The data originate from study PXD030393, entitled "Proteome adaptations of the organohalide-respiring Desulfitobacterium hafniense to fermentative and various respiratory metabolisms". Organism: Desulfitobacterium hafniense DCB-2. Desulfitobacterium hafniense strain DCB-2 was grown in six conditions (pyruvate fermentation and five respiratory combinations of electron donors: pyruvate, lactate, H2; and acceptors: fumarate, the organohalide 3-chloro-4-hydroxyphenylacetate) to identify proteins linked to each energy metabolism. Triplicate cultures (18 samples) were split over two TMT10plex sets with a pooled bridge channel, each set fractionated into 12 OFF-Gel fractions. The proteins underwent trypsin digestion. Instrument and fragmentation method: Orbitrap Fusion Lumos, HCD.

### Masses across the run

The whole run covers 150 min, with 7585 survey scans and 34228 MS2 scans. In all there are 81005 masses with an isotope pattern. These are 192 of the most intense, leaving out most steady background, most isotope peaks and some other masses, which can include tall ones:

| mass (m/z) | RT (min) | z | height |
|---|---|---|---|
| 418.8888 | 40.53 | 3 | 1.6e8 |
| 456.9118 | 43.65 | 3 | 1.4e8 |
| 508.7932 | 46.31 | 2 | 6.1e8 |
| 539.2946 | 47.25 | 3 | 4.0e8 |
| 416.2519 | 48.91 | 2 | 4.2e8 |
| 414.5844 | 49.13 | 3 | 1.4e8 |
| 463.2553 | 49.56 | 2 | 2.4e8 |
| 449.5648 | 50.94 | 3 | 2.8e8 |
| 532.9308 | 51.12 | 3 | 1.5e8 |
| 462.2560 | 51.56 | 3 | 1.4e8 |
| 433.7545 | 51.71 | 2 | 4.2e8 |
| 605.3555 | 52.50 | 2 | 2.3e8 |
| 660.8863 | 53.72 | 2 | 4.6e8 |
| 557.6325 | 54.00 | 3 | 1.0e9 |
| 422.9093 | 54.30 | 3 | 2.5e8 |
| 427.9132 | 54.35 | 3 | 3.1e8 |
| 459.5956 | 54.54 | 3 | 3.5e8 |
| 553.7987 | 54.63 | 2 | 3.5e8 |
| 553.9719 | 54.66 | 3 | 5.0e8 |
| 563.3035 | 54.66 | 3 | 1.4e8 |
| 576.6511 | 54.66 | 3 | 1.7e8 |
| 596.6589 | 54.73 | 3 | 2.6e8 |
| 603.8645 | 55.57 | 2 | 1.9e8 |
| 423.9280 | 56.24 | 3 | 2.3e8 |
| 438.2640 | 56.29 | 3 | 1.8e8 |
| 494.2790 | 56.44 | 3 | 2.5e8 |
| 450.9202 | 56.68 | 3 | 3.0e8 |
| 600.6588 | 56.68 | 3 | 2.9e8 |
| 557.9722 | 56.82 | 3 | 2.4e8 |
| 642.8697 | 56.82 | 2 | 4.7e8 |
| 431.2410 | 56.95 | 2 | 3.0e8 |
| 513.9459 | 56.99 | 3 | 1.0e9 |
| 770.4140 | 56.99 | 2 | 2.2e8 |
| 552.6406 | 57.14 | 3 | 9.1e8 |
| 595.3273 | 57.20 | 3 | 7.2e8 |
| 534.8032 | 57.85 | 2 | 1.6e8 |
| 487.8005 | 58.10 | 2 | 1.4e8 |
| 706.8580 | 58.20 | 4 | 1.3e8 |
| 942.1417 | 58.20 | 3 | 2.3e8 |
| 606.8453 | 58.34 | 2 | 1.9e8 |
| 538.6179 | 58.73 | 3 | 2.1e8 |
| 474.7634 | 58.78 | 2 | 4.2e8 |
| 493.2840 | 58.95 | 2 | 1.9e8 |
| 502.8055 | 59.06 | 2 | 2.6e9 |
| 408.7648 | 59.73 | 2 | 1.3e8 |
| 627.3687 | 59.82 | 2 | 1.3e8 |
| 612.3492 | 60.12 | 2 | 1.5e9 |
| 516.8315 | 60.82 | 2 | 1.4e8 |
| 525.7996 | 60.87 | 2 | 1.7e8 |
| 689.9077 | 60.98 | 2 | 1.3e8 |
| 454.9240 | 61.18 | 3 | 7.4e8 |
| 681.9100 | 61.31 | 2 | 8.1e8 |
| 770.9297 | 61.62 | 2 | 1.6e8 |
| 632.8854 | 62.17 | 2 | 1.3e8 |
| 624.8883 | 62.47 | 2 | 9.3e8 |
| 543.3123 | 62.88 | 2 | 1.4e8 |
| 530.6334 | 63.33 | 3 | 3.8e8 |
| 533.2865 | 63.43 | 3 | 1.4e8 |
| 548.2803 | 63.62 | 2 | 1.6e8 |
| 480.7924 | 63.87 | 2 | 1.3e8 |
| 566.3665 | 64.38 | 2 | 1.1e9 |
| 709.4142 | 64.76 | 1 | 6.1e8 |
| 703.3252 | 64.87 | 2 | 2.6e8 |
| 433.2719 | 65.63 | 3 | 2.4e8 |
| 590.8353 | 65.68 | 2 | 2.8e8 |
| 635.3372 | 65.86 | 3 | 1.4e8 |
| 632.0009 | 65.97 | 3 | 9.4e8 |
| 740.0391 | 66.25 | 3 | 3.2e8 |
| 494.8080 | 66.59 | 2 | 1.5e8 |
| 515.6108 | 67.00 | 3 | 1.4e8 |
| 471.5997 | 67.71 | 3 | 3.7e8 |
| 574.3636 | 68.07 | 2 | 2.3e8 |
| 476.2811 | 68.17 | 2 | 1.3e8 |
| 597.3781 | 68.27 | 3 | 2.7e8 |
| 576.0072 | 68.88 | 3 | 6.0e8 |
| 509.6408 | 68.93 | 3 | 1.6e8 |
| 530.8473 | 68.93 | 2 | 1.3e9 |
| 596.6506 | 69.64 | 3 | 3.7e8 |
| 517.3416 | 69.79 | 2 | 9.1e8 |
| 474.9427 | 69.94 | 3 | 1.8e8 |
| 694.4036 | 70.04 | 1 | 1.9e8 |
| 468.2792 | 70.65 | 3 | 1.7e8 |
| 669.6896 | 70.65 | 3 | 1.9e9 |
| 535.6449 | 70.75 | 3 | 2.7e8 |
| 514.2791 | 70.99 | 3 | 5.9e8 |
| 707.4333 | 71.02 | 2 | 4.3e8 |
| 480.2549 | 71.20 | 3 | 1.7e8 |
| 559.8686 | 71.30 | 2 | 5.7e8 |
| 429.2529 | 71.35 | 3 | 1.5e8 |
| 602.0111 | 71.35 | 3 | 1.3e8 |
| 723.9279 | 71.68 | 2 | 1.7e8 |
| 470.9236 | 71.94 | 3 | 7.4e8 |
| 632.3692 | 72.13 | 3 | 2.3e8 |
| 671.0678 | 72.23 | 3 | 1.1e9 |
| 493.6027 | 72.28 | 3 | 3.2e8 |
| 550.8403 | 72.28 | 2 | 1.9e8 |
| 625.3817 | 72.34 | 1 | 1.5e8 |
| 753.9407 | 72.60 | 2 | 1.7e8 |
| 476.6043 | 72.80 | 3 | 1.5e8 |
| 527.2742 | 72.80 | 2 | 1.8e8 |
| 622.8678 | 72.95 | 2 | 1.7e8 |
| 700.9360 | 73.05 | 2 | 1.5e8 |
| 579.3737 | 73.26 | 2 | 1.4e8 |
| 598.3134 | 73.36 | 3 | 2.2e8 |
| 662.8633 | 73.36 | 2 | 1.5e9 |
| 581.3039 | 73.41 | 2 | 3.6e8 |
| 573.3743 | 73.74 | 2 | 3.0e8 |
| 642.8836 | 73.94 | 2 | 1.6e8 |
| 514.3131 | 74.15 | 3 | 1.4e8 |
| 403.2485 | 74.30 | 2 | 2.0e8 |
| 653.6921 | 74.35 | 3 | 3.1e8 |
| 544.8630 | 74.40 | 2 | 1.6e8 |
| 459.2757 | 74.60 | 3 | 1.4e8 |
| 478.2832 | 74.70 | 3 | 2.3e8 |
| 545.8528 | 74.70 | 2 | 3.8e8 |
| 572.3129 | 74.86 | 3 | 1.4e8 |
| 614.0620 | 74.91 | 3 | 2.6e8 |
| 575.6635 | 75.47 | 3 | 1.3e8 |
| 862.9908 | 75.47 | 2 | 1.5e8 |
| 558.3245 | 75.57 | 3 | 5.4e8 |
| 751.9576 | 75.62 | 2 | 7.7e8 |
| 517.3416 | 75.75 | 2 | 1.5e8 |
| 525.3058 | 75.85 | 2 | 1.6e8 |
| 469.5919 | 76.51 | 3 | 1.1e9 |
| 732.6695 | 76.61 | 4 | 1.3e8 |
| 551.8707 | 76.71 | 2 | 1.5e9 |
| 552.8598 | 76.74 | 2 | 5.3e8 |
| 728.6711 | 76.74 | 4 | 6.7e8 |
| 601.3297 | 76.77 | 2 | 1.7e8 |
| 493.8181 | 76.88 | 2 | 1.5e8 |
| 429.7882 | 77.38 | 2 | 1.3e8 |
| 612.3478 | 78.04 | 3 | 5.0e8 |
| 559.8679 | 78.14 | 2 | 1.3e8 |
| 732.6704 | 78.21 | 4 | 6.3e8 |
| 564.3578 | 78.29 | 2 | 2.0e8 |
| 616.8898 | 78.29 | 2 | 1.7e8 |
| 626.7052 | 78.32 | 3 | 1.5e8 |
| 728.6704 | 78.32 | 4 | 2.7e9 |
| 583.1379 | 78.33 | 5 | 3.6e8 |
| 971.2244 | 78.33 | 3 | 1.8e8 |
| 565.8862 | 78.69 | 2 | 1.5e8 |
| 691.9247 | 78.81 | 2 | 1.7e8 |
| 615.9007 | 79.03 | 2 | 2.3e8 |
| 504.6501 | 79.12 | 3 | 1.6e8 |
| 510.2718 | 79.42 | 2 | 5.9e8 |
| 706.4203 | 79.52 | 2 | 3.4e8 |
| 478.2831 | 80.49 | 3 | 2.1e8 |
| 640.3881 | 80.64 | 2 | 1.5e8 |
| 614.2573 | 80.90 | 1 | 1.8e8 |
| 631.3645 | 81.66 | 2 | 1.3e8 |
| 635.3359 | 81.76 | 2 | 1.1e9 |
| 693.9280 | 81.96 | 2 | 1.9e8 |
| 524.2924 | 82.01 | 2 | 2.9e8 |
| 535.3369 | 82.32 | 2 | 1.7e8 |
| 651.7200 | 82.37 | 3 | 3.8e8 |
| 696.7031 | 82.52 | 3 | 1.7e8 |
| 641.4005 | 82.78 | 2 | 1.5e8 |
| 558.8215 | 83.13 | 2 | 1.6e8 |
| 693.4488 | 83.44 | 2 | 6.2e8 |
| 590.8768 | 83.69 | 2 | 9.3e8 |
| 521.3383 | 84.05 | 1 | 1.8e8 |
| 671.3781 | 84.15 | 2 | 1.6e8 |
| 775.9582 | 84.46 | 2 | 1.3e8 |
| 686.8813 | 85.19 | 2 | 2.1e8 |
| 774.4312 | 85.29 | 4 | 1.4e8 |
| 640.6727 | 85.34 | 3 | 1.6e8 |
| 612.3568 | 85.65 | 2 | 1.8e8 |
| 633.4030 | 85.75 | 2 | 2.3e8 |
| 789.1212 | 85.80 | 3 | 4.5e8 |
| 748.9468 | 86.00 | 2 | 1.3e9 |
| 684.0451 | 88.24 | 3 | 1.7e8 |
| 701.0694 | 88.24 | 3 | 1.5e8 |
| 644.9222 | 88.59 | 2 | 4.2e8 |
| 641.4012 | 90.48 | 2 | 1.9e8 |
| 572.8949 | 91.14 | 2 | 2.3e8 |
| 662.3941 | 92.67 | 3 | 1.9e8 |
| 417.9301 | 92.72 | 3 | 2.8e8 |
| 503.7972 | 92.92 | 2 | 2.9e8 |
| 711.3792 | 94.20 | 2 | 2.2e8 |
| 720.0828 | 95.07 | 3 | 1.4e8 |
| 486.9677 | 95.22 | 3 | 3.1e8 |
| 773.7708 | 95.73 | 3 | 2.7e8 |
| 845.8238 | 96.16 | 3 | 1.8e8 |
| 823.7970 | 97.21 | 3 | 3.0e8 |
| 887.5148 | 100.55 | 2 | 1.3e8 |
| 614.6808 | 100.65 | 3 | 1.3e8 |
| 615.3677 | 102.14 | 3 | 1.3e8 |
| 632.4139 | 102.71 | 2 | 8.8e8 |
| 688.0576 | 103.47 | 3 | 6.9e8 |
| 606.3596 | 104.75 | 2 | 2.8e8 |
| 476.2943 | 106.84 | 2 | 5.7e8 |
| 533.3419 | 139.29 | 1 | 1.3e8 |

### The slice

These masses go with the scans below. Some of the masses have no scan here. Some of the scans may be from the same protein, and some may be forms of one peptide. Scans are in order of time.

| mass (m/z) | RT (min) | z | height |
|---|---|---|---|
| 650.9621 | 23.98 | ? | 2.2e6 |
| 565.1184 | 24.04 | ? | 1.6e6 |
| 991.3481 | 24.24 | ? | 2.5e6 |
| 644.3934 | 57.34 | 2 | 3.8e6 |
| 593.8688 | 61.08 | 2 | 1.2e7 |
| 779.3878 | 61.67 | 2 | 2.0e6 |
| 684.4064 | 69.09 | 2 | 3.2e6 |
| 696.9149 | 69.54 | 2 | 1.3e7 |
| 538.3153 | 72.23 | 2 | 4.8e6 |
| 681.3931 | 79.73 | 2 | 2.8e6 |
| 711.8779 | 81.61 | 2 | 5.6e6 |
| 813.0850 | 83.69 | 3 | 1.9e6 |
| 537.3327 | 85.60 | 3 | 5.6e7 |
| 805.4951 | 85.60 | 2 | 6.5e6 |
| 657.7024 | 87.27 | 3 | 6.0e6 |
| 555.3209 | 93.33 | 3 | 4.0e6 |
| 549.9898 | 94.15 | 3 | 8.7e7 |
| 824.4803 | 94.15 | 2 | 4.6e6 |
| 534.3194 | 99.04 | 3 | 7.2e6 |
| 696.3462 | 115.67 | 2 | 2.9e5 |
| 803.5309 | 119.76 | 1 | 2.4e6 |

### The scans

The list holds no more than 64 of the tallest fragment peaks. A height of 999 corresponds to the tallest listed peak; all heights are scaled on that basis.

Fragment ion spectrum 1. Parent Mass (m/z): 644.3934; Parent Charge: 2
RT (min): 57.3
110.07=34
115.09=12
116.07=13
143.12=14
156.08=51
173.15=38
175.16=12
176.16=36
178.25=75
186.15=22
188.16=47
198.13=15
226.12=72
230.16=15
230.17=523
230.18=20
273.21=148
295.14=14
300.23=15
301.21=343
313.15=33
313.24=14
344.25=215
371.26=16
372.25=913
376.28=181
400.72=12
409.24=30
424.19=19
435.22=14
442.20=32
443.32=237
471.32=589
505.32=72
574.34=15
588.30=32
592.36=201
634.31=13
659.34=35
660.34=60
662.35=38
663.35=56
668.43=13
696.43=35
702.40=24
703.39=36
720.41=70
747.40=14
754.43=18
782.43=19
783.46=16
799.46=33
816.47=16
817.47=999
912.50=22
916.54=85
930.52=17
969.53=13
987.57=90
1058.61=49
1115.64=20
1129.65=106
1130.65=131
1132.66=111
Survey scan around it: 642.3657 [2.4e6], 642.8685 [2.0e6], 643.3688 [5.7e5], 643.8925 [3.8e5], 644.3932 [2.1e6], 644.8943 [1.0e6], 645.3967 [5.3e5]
Top candidate: (tmt)-AAVPQSEK(tmt), 0.99
From: Glycoside hydrolase family 18 (Dhaf_4489, B8FWJ2)
Peak identities:
  198.13 int(PQ-28)
  226.12 int(PQ)
  230.17 intact tag
  273.21 a1
  295.14 int(PQS-18)
  301.21 b1
  313.15 int(PQS)
  344.25 a2
  372.25 b2
  376.28 y1
  400.72 y5-17^2+
  409.24 y5^2+
  442.20 int(PQSE)
  443.32 a3
  471.32 b3
  505.32 y2
  574.34 y3-18
  592.36 y3
  668.43 a5
  696.43 b5
  702.40 y4-18
  703.39 y4-17
  720.41 y4
  783.46 b6
  799.46 y5-18
  817.47 y5
  912.50 b7
  916.54 y6
  987.57 y7

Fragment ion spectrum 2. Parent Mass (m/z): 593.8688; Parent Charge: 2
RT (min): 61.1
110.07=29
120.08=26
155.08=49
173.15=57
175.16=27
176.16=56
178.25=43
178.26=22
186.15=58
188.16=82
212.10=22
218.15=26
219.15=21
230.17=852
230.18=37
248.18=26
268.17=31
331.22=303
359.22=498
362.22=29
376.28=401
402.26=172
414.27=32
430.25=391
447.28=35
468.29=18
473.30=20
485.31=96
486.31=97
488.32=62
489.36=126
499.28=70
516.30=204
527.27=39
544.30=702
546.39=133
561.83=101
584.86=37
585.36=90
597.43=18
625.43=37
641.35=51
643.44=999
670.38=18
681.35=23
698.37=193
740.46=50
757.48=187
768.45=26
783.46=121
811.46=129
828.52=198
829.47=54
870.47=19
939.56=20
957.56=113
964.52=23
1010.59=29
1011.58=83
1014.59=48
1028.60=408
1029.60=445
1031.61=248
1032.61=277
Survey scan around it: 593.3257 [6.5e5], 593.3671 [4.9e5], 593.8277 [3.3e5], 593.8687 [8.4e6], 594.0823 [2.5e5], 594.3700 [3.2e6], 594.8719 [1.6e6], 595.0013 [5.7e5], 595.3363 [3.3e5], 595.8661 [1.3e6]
Top candidate: (tmt)-EANPGLK(tmt), 0.99
From: Pyruvate, phosphate dikinase (Dhaf_4251, B8FUI7)
Peak identities:
  155.08 int(PG)
  212.10 int(NP)
  230.17 intact tag
  268.17 int(PGL)
  331.22 a1
  359.22 b1
  376.28 y1
  402.26 a2
  430.25 b2
  489.36 y2
  516.30 a3
  527.27 b3-17
  544.30 b3
  546.39 y3
  584.86 parent-18^2+
  585.36 parent-17^2+
  625.43 y4-18
  641.35 b4
  643.44 y4
  681.35 b5-17
  698.37 b5
  740.46 y5-17
  757.48 y5
  783.46 a6
  811.46 b6
  828.52 y6

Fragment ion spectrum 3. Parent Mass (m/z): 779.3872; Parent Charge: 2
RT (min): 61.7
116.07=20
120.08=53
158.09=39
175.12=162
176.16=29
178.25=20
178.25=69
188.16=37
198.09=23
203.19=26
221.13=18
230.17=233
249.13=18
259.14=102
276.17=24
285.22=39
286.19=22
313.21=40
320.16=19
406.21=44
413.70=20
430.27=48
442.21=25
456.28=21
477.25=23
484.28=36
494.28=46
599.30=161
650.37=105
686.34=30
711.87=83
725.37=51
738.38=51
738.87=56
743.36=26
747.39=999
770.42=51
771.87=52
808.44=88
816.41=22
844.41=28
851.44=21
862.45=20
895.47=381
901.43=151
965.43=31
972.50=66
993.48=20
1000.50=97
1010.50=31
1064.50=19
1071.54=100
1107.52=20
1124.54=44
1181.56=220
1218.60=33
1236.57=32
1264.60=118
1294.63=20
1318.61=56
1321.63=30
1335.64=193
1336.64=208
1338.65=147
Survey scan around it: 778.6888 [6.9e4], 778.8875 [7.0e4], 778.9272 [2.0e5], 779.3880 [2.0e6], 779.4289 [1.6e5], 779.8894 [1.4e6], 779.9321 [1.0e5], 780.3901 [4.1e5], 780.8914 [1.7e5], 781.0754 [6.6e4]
Top candidate: (tmt)-M(ox)GNDSGTGVAFTR, 0.99
From: Pyruvate, phosphate dikinase (Dhaf_4251, B8FUI7)
Peak identities:
  120.08 imm(F)
  158.09 y1-17
  175.12 y1
  230.17 intact tag
  259.14 y2-17
  276.17 y2
  320.16 int(AFT)
  406.21 y3-17
  477.25 y4-17
  484.28 b3-64
  494.28 y4
  599.30 b4-64
  650.37 y6
  686.34 b5-64
  743.36 b6-64
  747.39 parent-64^2+
  808.44 y8
  844.41 b7-64
  895.47 y9
  901.43 b8-64
  965.43 b8
  993.48 y10-17
  1000.50 b9-64
  1010.50 y10
  1064.50 b9
  1071.54 b10-64
  1107.52 y11-17
  1124.54 y11
  1181.56 y12
  1218.60 b11-64
  1264.60 b11-18

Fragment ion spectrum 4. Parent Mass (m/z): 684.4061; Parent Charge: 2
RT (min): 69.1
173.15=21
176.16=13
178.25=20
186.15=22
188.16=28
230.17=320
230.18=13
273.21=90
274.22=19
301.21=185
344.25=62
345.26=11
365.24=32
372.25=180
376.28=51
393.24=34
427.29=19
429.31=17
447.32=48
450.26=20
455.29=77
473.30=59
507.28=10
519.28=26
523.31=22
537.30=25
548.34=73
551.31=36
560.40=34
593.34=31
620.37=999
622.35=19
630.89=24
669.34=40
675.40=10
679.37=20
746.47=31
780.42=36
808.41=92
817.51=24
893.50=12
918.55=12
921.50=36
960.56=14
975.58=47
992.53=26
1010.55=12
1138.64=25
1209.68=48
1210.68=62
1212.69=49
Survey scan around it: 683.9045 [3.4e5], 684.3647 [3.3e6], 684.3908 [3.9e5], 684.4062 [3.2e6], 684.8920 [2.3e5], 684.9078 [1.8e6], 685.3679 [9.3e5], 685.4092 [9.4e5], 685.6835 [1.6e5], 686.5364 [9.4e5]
Top candidate: (tmt)-YGTAGEIAK(tmt), 0.99
From: Glycoside hydrolase family 18 (Dhaf_4489, B8FWJ2)
Peak identities:
  230.17 intact tag
  365.24 a1
  376.28 y1
  393.24 b1
  429.31 y2-18
  447.32 y2
  450.26 b2
  523.31 a3
  551.31 b3
  560.40 y3
  622.35 b4
  675.40 parent-18^2+
  679.37 b5
  746.47 y5
  780.42 a6
  808.41 b6
  817.51 y6
  893.50 a7
  918.55 y7
  921.50 b7
  975.58 y8
  992.53 b8

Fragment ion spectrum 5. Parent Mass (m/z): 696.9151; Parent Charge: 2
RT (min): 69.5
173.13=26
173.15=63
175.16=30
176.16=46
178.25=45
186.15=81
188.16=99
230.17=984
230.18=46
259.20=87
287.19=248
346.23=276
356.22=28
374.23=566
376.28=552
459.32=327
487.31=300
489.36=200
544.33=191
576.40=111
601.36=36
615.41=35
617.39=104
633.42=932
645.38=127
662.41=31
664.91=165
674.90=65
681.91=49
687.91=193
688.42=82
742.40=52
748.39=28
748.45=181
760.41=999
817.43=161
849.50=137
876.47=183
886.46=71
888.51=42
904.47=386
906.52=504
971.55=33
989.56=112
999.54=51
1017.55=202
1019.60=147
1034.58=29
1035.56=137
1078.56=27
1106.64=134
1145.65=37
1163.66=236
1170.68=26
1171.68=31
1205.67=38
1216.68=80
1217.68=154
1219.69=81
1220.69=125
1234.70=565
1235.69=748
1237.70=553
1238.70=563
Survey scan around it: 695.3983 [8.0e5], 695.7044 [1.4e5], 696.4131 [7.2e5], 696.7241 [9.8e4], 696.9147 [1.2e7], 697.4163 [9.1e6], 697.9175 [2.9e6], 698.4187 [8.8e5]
Top candidate: (tmt)-GSIGTDGSLK(tmt), 0.99
From: Glycoside hydrolase family 18 (Dhaf_4489, B8FWJ2)
Peak identities:
  230.17 intact tag
  259.20 a1
  287.19 b1
  346.23 a2
  356.22 b2-18
  374.23 b2
  376.28 y1
  459.32 a3
  487.31 b3
  489.36 y2
  544.33 b4
  576.40 y3
  615.41 y4-18
  617.39 a5
  633.42 y4
  645.38 b5
  687.91 parent-18^2+
  742.40 b6-18
  748.45 y5
  760.41 b6
  817.43 b7
  849.50 y6
  876.47 a8
  886.46 b8-18
  888.51 y7-18
  904.47 b8
  906.52 y7
  989.56 a9
  999.54 b9-18
  1017.55 b9
  1019.60 y8
  1106.64 y9

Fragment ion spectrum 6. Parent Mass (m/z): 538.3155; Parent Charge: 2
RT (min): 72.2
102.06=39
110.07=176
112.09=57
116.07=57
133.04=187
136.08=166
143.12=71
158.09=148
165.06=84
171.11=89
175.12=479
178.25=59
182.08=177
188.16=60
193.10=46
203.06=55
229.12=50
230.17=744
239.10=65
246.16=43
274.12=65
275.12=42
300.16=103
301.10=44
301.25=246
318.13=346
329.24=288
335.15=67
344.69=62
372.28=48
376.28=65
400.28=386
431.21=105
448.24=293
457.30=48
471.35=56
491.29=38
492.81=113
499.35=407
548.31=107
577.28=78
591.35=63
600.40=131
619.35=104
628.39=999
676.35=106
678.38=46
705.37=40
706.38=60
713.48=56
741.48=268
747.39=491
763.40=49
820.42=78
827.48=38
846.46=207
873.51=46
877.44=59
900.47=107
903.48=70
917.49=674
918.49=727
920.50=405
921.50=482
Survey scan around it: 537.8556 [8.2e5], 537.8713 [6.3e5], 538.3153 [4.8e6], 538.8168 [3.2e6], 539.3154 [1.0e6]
Top candidate: (tmt)-VAVELC(cam)R, 0.99
From: Pyruvate, phosphate dikinase (Dhaf_4251, B8FUI7)
Peak identities:
  102.06 imm(E)
  112.09 imm(R-17)
  133.04 imm(C(cam))
  143.12 int(AV-28)
  158.09 y1-17
  171.11 int(AV)
  175.12 y1
  229.12 int(VE)
  230.17 intact tag
  274.12 int(LC(cam))
  300.16 int(AVE)
  301.25 a1
  318.13 y2-17
  329.24 b1
  335.15 y2
  372.28 a2
  400.28 b2
  431.21 y3-17
  448.24 y3
  471.35 a3
  499.35 b3
  577.28 y4
  600.40 a4
  628.39 b4
  676.35 y5
  713.48 a5
  741.48 b5
  747.39 y6

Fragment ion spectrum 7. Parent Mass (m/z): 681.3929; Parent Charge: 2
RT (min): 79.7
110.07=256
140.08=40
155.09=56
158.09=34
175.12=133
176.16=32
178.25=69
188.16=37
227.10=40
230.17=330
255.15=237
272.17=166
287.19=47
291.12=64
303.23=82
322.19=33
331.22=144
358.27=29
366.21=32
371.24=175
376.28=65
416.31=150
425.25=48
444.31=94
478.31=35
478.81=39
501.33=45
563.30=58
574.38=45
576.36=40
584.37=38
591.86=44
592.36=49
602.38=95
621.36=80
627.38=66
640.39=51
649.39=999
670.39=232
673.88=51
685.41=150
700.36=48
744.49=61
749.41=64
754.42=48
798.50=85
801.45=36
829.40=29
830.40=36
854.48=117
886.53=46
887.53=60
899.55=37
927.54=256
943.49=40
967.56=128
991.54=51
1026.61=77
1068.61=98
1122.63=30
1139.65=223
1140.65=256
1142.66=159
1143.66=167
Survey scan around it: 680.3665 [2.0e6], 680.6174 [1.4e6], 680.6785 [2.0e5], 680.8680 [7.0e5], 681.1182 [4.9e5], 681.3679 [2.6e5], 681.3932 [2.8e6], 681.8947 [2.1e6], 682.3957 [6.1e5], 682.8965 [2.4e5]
Top candidate: (tmt)-TIGTM(ox)IEVPR, 0.99
From: Pyruvate, phosphate dikinase (Dhaf_4251, B8FUI7)
Peak identities:
  158.09 y1-17
  175.12 y1
  230.17 intact tag
  255.15 y2-17
  272.17 y2
  303.23 a1
  331.22 b1
  371.24 y3
  416.31 a2
  444.31 b2
  501.33 b3
  574.38 a4
  584.37 b4-18
  602.38 b4
  649.39 parent-64^2+
  685.41 b5-64
  749.41 b5
  798.50 b6-64
  854.48 y8-64
  927.54 b7-64
  967.56 y9-64
  991.54 b7
  1026.61 b8-64

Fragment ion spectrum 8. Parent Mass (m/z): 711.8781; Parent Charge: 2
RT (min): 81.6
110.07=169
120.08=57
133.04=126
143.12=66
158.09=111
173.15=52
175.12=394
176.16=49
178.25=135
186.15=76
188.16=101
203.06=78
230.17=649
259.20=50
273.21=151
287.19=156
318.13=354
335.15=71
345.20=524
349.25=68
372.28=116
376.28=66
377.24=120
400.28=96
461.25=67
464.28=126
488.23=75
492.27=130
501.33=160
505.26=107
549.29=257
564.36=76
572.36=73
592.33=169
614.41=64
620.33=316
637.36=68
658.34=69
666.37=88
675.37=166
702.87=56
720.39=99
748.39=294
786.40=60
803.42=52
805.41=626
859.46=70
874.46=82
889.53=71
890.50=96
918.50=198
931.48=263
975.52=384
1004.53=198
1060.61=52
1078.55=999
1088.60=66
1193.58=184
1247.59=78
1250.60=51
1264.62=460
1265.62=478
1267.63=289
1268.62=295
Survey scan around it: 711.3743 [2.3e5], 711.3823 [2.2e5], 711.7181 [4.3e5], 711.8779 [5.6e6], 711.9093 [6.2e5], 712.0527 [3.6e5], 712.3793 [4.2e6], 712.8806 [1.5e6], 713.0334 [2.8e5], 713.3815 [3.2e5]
Top candidate: (tmt)-DFGAQGIGLC(cam)R, 0.99
From: Pyruvate, phosphate dikinase (Dhaf_4251, B8FUI7)
Peak identities:
  120.08 imm(F)
  133.04 imm(C(cam))
  158.09 y1-17
  175.12 y1
  230.17 intact tag
  318.13 y2-17
  335.15 y2
  345.20 b1
  464.28 a2
  488.23 y4-17
  492.27 b2
  505.26 y4
  549.29 b3
  592.33 a4
  620.33 b4
  658.34 y6-17
  675.37 y6
  702.87 parent-18^2+
  720.39 a5
  748.39 b5
  786.40 y7-17
  803.42 y7
  805.41 b6
  874.46 y8
  890.50 a7
  918.50 b7
  931.48 y9
  975.52 b8
  1060.61 a9
  1078.55 y10
  1088.60 b9

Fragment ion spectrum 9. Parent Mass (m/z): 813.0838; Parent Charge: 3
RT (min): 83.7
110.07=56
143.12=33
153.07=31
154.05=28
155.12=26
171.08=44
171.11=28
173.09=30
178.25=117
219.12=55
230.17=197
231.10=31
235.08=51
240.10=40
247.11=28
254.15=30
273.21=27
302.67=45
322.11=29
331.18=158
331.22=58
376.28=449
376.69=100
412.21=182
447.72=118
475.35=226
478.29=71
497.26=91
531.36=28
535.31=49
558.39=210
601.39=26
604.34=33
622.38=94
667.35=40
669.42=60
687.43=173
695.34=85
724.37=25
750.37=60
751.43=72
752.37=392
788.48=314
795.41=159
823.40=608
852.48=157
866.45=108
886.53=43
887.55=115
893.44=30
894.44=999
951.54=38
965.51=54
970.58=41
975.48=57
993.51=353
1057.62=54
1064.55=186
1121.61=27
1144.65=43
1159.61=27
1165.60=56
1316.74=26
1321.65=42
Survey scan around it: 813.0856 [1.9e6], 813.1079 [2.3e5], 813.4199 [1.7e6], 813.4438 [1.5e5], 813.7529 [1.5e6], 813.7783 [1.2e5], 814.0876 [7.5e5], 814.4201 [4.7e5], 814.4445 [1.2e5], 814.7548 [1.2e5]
Top candidate: (tmt)-TFGC(cam)GAAVATSSM(ox)VTEM(ox)VK(tmt), 0.99
From: FeS cluster assembly scaffold protein NifU (Dhaf_3580, B8FQR0)
Peak identities:
  143.12 int(AV-28)
  171.11 int(AV)
  173.09 int(AT)
  219.12 int(M(ox)V-28)
  230.17 intact tag
  231.10 int(TE)
  235.08 int(SM(ox))
  247.11 int(M(ox)V)
  322.11 int(SSM(ox))
  331.22 b1
  376.28 y1
  475.35 y2
  478.29 b2
  535.31 b3
  558.39 y3-64
  622.38 y3
  667.35 a4
  687.43 y4-64
  695.34 b4
  724.37 a5
  751.43 y4
  752.37 b5
  788.48 y5-64
  795.41 a6
  823.40 b6
  852.48 y5
  866.45 a7
  887.55 y6-64
  894.44 b7
  951.54 y6
  965.51 a8
  993.51 b8
  1064.55 b9
  1121.61 y8-64
  1165.60 b10
  1321.65 b12-18

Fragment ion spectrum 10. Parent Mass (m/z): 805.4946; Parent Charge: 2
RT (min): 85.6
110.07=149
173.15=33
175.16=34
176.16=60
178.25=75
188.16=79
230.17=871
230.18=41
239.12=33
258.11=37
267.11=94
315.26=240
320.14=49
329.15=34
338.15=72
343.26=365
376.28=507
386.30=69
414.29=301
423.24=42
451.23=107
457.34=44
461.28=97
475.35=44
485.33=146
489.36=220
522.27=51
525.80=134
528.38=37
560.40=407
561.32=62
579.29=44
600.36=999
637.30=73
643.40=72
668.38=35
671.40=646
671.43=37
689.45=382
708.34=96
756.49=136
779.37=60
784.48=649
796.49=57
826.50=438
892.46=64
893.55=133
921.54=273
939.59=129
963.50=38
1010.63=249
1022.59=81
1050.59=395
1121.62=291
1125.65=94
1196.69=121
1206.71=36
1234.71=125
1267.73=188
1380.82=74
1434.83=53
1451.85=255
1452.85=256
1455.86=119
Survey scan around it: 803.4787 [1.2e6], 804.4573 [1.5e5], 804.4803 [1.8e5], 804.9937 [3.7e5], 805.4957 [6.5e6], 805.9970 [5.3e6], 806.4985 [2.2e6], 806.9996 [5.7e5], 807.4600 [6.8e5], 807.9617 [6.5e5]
Top candidate: (tmt)-LAADALHEAIK(tmt), 0.99
From: FeS cluster assembly scaffold protein NifU (Dhaf_3580, B8FQR0)
Peak identities:
  110.07 imm(H)
  230.17 intact tag
  239.12 int(HE-28)
  258.11 int(AAD)
  267.11 int(HE)
  315.26 a1
  320.14 int(HEA-18)
  329.15 int(AADA)
  338.15 int(HEA)
  343.26 b1
  376.28 y1
  386.30 a2
  414.29 b2
  451.23 int(ALHE)
  457.34 a3
  461.28 b7^2+
  485.33 b3
  489.36 y2
  525.80 b8^2+
  560.40 y3
  561.32 b9^2+
  600.36 b4
  643.40 a5
  671.40 b5
  671.43 y4-18
  689.45 y4
  756.49 a6
  784.48 b6
  796.49 parent-18^2+
  826.50 y5
  893.55 a7
  921.54 b7
  939.59 y6
  1010.63 y7
  1022.59 a8
  1050.59 b8
  1121.62 b9
  1125.65 y8
  1196.69 y9
  1206.71 a10
  1234.71 b10
  1267.73 y10

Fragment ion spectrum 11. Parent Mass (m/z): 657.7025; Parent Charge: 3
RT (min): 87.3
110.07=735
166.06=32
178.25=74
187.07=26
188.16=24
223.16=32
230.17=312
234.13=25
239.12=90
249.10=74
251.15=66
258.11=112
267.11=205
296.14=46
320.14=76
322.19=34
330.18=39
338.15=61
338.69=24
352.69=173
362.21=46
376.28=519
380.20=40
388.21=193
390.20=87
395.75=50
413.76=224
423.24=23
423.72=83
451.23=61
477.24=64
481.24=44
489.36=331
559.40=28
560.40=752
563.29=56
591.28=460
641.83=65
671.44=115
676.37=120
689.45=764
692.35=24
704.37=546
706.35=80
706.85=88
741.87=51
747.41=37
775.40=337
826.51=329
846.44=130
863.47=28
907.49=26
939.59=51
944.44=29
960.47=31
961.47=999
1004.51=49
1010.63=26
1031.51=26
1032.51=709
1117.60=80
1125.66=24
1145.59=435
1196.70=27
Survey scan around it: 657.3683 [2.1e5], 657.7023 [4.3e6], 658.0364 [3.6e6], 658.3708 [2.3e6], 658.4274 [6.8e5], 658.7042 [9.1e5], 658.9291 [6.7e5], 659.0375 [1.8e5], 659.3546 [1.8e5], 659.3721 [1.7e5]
Relative to scan 10, this peptide measures about 361.11 Da heavier. Shared peaks include that scan's y2, y3, y4, y5, y6, y7, y8 and y9. Moved by the same mass: that scan's b1 to 704.37 (b4 here), b2 to 775.40 (b5 here), b3 to 846.44 (b6 here), b4 to 961.47 (b7 here), b5 to 1032.51 (b8 here).
Top candidate: (tmt)-C(cam)SNLAADALHEAIK(tmt), 0.99
From: FeS cluster assembly scaffold protein NifU (Dhaf_3580, B8FQR0)
Peak identities:
  110.07 imm(H)
  187.07 int(AD)
  223.16 int(LH-28)
  230.17 intact tag
  239.12 int(HE-28)
  249.10 int(HE-18)
  251.15 int(LH)
  258.11 int(AAD)
  267.11 int(HE)
  320.14 int(HEA-18)
  322.19 int(ALH)
  338.15 int(HEA)
  362.21 a1
  376.28 y1
  380.20 int(LHE)
  390.20 b1
  413.76 y5^2+
  451.23 int(ALHE)
  477.24 b2
  489.36 y2
  560.40 y3
  563.29 a3
  591.28 b3
  641.83 b10^2+
  671.44 y4-18
  676.37 a4
  689.45 y4
  704.37 b4
  706.35 b11^2+
  706.85 b11^2+ M+1
  741.87 b12^2+
  747.41 a5
  775.40 b5
  826.51 y5
  846.44 b6
  939.59 y6
  944.44 b7-17
  961.47 b7
  1004.51 a8
  1010.63 y7
  1032.51 b8
  1117.60 a9
  1125.66 y8
  1145.59 b9
  1196.70 y9

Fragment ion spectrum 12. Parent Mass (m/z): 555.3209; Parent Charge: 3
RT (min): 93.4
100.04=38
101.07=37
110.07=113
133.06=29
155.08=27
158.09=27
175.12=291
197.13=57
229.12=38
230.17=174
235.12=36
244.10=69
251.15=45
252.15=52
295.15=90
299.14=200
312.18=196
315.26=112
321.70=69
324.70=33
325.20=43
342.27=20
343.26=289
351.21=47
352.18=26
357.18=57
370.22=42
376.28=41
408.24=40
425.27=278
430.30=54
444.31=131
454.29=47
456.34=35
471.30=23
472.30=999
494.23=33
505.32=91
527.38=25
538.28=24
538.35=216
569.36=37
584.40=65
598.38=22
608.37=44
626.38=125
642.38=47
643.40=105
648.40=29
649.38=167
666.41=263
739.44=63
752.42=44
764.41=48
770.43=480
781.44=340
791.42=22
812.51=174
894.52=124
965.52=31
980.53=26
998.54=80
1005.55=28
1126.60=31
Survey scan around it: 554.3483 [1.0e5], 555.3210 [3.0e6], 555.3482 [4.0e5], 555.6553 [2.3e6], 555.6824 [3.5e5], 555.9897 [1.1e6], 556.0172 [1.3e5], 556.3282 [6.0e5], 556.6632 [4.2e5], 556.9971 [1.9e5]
Top candidate: none found

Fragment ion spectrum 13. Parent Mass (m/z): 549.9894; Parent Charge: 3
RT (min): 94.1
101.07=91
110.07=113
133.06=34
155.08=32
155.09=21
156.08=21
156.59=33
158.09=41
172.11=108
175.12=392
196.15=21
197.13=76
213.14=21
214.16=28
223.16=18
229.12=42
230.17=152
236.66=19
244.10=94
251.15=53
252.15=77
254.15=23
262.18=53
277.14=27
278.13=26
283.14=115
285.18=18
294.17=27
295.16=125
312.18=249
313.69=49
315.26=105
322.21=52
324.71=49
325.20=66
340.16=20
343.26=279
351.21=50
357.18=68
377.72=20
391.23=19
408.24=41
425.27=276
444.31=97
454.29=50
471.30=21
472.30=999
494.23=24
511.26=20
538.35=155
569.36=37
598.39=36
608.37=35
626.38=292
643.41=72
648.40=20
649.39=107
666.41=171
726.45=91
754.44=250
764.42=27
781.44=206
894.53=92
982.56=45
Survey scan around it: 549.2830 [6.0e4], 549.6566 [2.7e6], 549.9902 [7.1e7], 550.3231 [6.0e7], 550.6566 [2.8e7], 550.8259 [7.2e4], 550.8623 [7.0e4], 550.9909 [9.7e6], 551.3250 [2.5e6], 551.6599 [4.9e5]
Top candidate: (tmt)-IEPGQLDQLLHR, 0.99
From: Pyruvate, phosphate dikinase (Dhaf_4251, B8FUI7)
Peak identities:
  101.07 imm(Q)
  110.07 imm(H)
  155.08 int(PG)
  156.59 y2^2+
  158.09 y1-17
  175.12 y1
  213.14 y3^2+
  223.16 int(LH-28)
  229.12 int(LD)
  230.17 intact tag
  244.10 int(DQ)
  251.15 int(LH)
  283.14 int(PGQ)
  294.17 y2-18
  295.16 y2-17
  312.18 y2
  315.26 a1
  325.20 y5-17^2+
  343.26 b1
  357.18 int(QLD)
  391.23 y6^2+
  408.24 y3-17
  425.27 y3
  444.31 a2
  454.29 b2-18
  472.30 b2
  511.26 int(PGQLD)
  538.35 y4
  569.36 b3
  598.39 a4
  608.37 b4-18
  626.38 b4
  649.39 y5-17
  666.41 y5
  726.45 a5
  754.44 b5
  764.42 y6-17
  781.44 y6
  894.53 y7
  982.56 b7

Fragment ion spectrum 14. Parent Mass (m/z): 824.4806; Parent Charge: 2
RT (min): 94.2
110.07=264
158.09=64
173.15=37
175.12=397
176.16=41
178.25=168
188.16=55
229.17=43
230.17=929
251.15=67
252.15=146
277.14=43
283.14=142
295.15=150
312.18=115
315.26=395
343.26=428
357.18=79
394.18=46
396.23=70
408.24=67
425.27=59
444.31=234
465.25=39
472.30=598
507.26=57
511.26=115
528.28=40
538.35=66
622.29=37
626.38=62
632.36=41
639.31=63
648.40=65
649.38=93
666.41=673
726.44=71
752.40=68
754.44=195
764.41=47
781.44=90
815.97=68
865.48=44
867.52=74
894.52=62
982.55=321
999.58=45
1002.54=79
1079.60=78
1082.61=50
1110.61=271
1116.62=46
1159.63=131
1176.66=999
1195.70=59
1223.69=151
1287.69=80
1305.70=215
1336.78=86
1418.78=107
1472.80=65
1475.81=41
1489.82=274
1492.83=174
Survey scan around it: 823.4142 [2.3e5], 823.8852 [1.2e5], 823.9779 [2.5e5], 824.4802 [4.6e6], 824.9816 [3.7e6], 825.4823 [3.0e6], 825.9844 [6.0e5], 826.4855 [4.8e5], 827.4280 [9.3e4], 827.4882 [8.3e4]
Same neutral mass as scan 13, in a different charge state and at about the same time. Shared peaks include scan 13's b7, y1, y2, y3, y4, y5, y6 and y7.
Top candidate: (tmt)-IEPGQLDQLLHR, 0.99
From: Pyruvate, phosphate dikinase (Dhaf_4251, B8FUI7)
Peak identities:
  110.07 imm(H)
  158.09 y1-17
  175.12 y1
  230.17 intact tag
  251.15 int(LH)
  283.14 int(PGQ)
  295.15 y2-17
  312.18 y2
  315.26 a1
  343.26 b1
  357.18 int(QLD)
  396.23 int(PGQL)
  408.24 y3-17
  425.27 y3
  444.31 a2
  472.30 b2
  511.26 int(PGQLD)
  538.35 y4
  626.38 b4
  639.31 int(PGQLDQ)
  649.38 y5-17
  666.41 y5
  726.44 a5
  754.44 b5
  764.41 y6-17
  781.44 y6
  815.97 parent-17^2+
  867.52 b6
  894.52 y7
  982.55 b7
  1079.60 y9
  1082.61 a8
  1110.61 b8
  1159.63 y10-17
  1176.66 y10
  1195.70 a9
  1223.69 b9
  1287.69 y11-18
  1305.70 y11
  1336.78 b10

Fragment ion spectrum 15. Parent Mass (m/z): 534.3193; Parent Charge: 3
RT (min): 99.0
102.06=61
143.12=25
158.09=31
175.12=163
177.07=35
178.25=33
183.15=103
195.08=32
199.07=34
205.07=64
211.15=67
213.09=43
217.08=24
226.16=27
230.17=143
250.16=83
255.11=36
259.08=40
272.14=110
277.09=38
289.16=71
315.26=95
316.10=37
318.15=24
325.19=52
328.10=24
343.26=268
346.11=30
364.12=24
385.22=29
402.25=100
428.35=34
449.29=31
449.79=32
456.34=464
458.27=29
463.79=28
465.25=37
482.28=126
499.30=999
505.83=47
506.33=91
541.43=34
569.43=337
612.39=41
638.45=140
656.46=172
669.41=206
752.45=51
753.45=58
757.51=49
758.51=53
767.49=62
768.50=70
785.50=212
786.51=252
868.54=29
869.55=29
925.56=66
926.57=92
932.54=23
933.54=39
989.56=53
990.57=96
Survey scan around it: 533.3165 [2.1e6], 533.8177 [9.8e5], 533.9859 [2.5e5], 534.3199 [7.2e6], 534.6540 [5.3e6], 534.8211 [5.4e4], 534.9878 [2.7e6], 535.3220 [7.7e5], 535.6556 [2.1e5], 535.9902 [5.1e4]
Top candidate: no peptide assigned

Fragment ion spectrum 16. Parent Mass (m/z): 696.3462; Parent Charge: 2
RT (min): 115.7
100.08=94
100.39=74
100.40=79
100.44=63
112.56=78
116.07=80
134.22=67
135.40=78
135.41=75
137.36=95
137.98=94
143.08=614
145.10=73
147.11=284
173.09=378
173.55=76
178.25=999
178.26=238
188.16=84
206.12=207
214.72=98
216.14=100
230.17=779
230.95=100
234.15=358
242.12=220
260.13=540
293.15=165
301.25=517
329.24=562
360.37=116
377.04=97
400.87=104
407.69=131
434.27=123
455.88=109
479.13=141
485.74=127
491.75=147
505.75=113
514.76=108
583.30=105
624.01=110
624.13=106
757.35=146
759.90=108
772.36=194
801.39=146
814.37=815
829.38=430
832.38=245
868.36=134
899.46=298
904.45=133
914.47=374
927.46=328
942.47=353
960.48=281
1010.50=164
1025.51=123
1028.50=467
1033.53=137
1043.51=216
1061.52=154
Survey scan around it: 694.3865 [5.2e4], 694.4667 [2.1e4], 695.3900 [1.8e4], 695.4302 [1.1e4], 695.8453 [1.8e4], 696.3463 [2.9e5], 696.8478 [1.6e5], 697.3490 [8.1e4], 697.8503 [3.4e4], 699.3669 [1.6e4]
Top candidate: (tmt)-VM(ox)DHFMNPR, 0.75; else (tmt)-VMDHFM(ox)NPR, 0.05
The doubt is over which residue is modified.
From: FeS cluster assembly scaffold protein NifU (Dhaf_3580, B8FQR0)
Peak identities (best match):
  230.17 intact tag
  301.25 a1
  329.24 b1
  801.39 y6
  942.47 b6-64

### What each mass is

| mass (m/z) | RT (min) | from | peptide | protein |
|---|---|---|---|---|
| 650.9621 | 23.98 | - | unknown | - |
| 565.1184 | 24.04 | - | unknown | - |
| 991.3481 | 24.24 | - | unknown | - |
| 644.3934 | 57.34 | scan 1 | (tmt)-AAVPQSEK(tmt) | Glycoside hydrolase family 18 (B8FWJ2) |
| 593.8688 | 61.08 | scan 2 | (tmt)-EANPGLK(tmt) | Pyruvate, phosphate dikinase (B8FUI7) |
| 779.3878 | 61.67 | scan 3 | (tmt)-M(ox)GNDSGTGVAFTR | Pyruvate, phosphate dikinase (B8FUI7) |
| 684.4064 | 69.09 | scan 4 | (tmt)-YGTAGEIAK(tmt) | Glycoside hydrolase family 18 (B8FWJ2) |
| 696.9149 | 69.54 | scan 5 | (tmt)-GSIGTDGSLK(tmt) | Glycoside hydrolase family 18 (B8FWJ2) |
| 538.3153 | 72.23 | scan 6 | (tmt)-VAVELC(cam)R | Pyruvate, phosphate dikinase (B8FUI7) |
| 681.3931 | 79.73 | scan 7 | (tmt)-TIGTM(ox)IEVPR | Pyruvate, phosphate dikinase (B8FUI7) |
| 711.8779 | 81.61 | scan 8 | (tmt)-DFGAQGIGLC(cam)R | Pyruvate, phosphate dikinase (B8FUI7) |
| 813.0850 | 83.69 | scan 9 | (tmt)-TFGC(cam)GAAVATSSM(ox)VTEM(ox)VK(tmt) | FeS cluster assembly scaffold protein NifU (B8FQR0) |
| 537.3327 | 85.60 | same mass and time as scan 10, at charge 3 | (tmt)-LAADALHEAIK(tmt) | FeS cluster assembly scaffold protein NifU (B8FQR0) |
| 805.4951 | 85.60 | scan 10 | (tmt)-LAADALHEAIK(tmt) | FeS cluster assembly scaffold protein NifU (B8FQR0) |
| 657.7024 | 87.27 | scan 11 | (tmt)-C(cam)SNLAADALHEAIK(tmt) | FeS cluster assembly scaffold protein NifU (B8FQR0) |
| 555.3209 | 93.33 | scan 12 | unknown | - |
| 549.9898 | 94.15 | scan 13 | (tmt)-IEPGQLDQLLHR | Pyruvate, phosphate dikinase (B8FUI7) |
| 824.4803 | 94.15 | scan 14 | (tmt)-IEPGQLDQLLHR | Pyruvate, phosphate dikinase (B8FUI7) |
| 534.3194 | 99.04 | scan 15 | unknown | - |
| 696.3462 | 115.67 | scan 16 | (tmt)-VM(ox)DHFMNPR (site uncertain) | FeS cluster assembly scaffold protein NifU (B8FQR0) |
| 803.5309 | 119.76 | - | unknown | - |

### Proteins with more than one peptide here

- Scans 1, 4 and 5: 3 peptides of Glycoside hydrolase family 18 (Dhaf_4489, B8FWJ2). These scans cover residues 151-167 and 382-391 of its 688 residues.
- Scans 2, 3, 6, 7, 8, 13 and 14: 6 peptides of Pyruvate, phosphate dikinase (Dhaf_4251, B8FUI7). These scans cover residues 247-259, 349-355, 368-379, 549-559, 744-753 and 827-833 of its 882 residues.
- Scans 9, 10, 11 and 16: 4 peptides of FeS cluster assembly scaffold protein NifU (Dhaf_3580, B8FQR0). These scans cover residues 6-14, 55-73 and 102-115 of its 124 residues.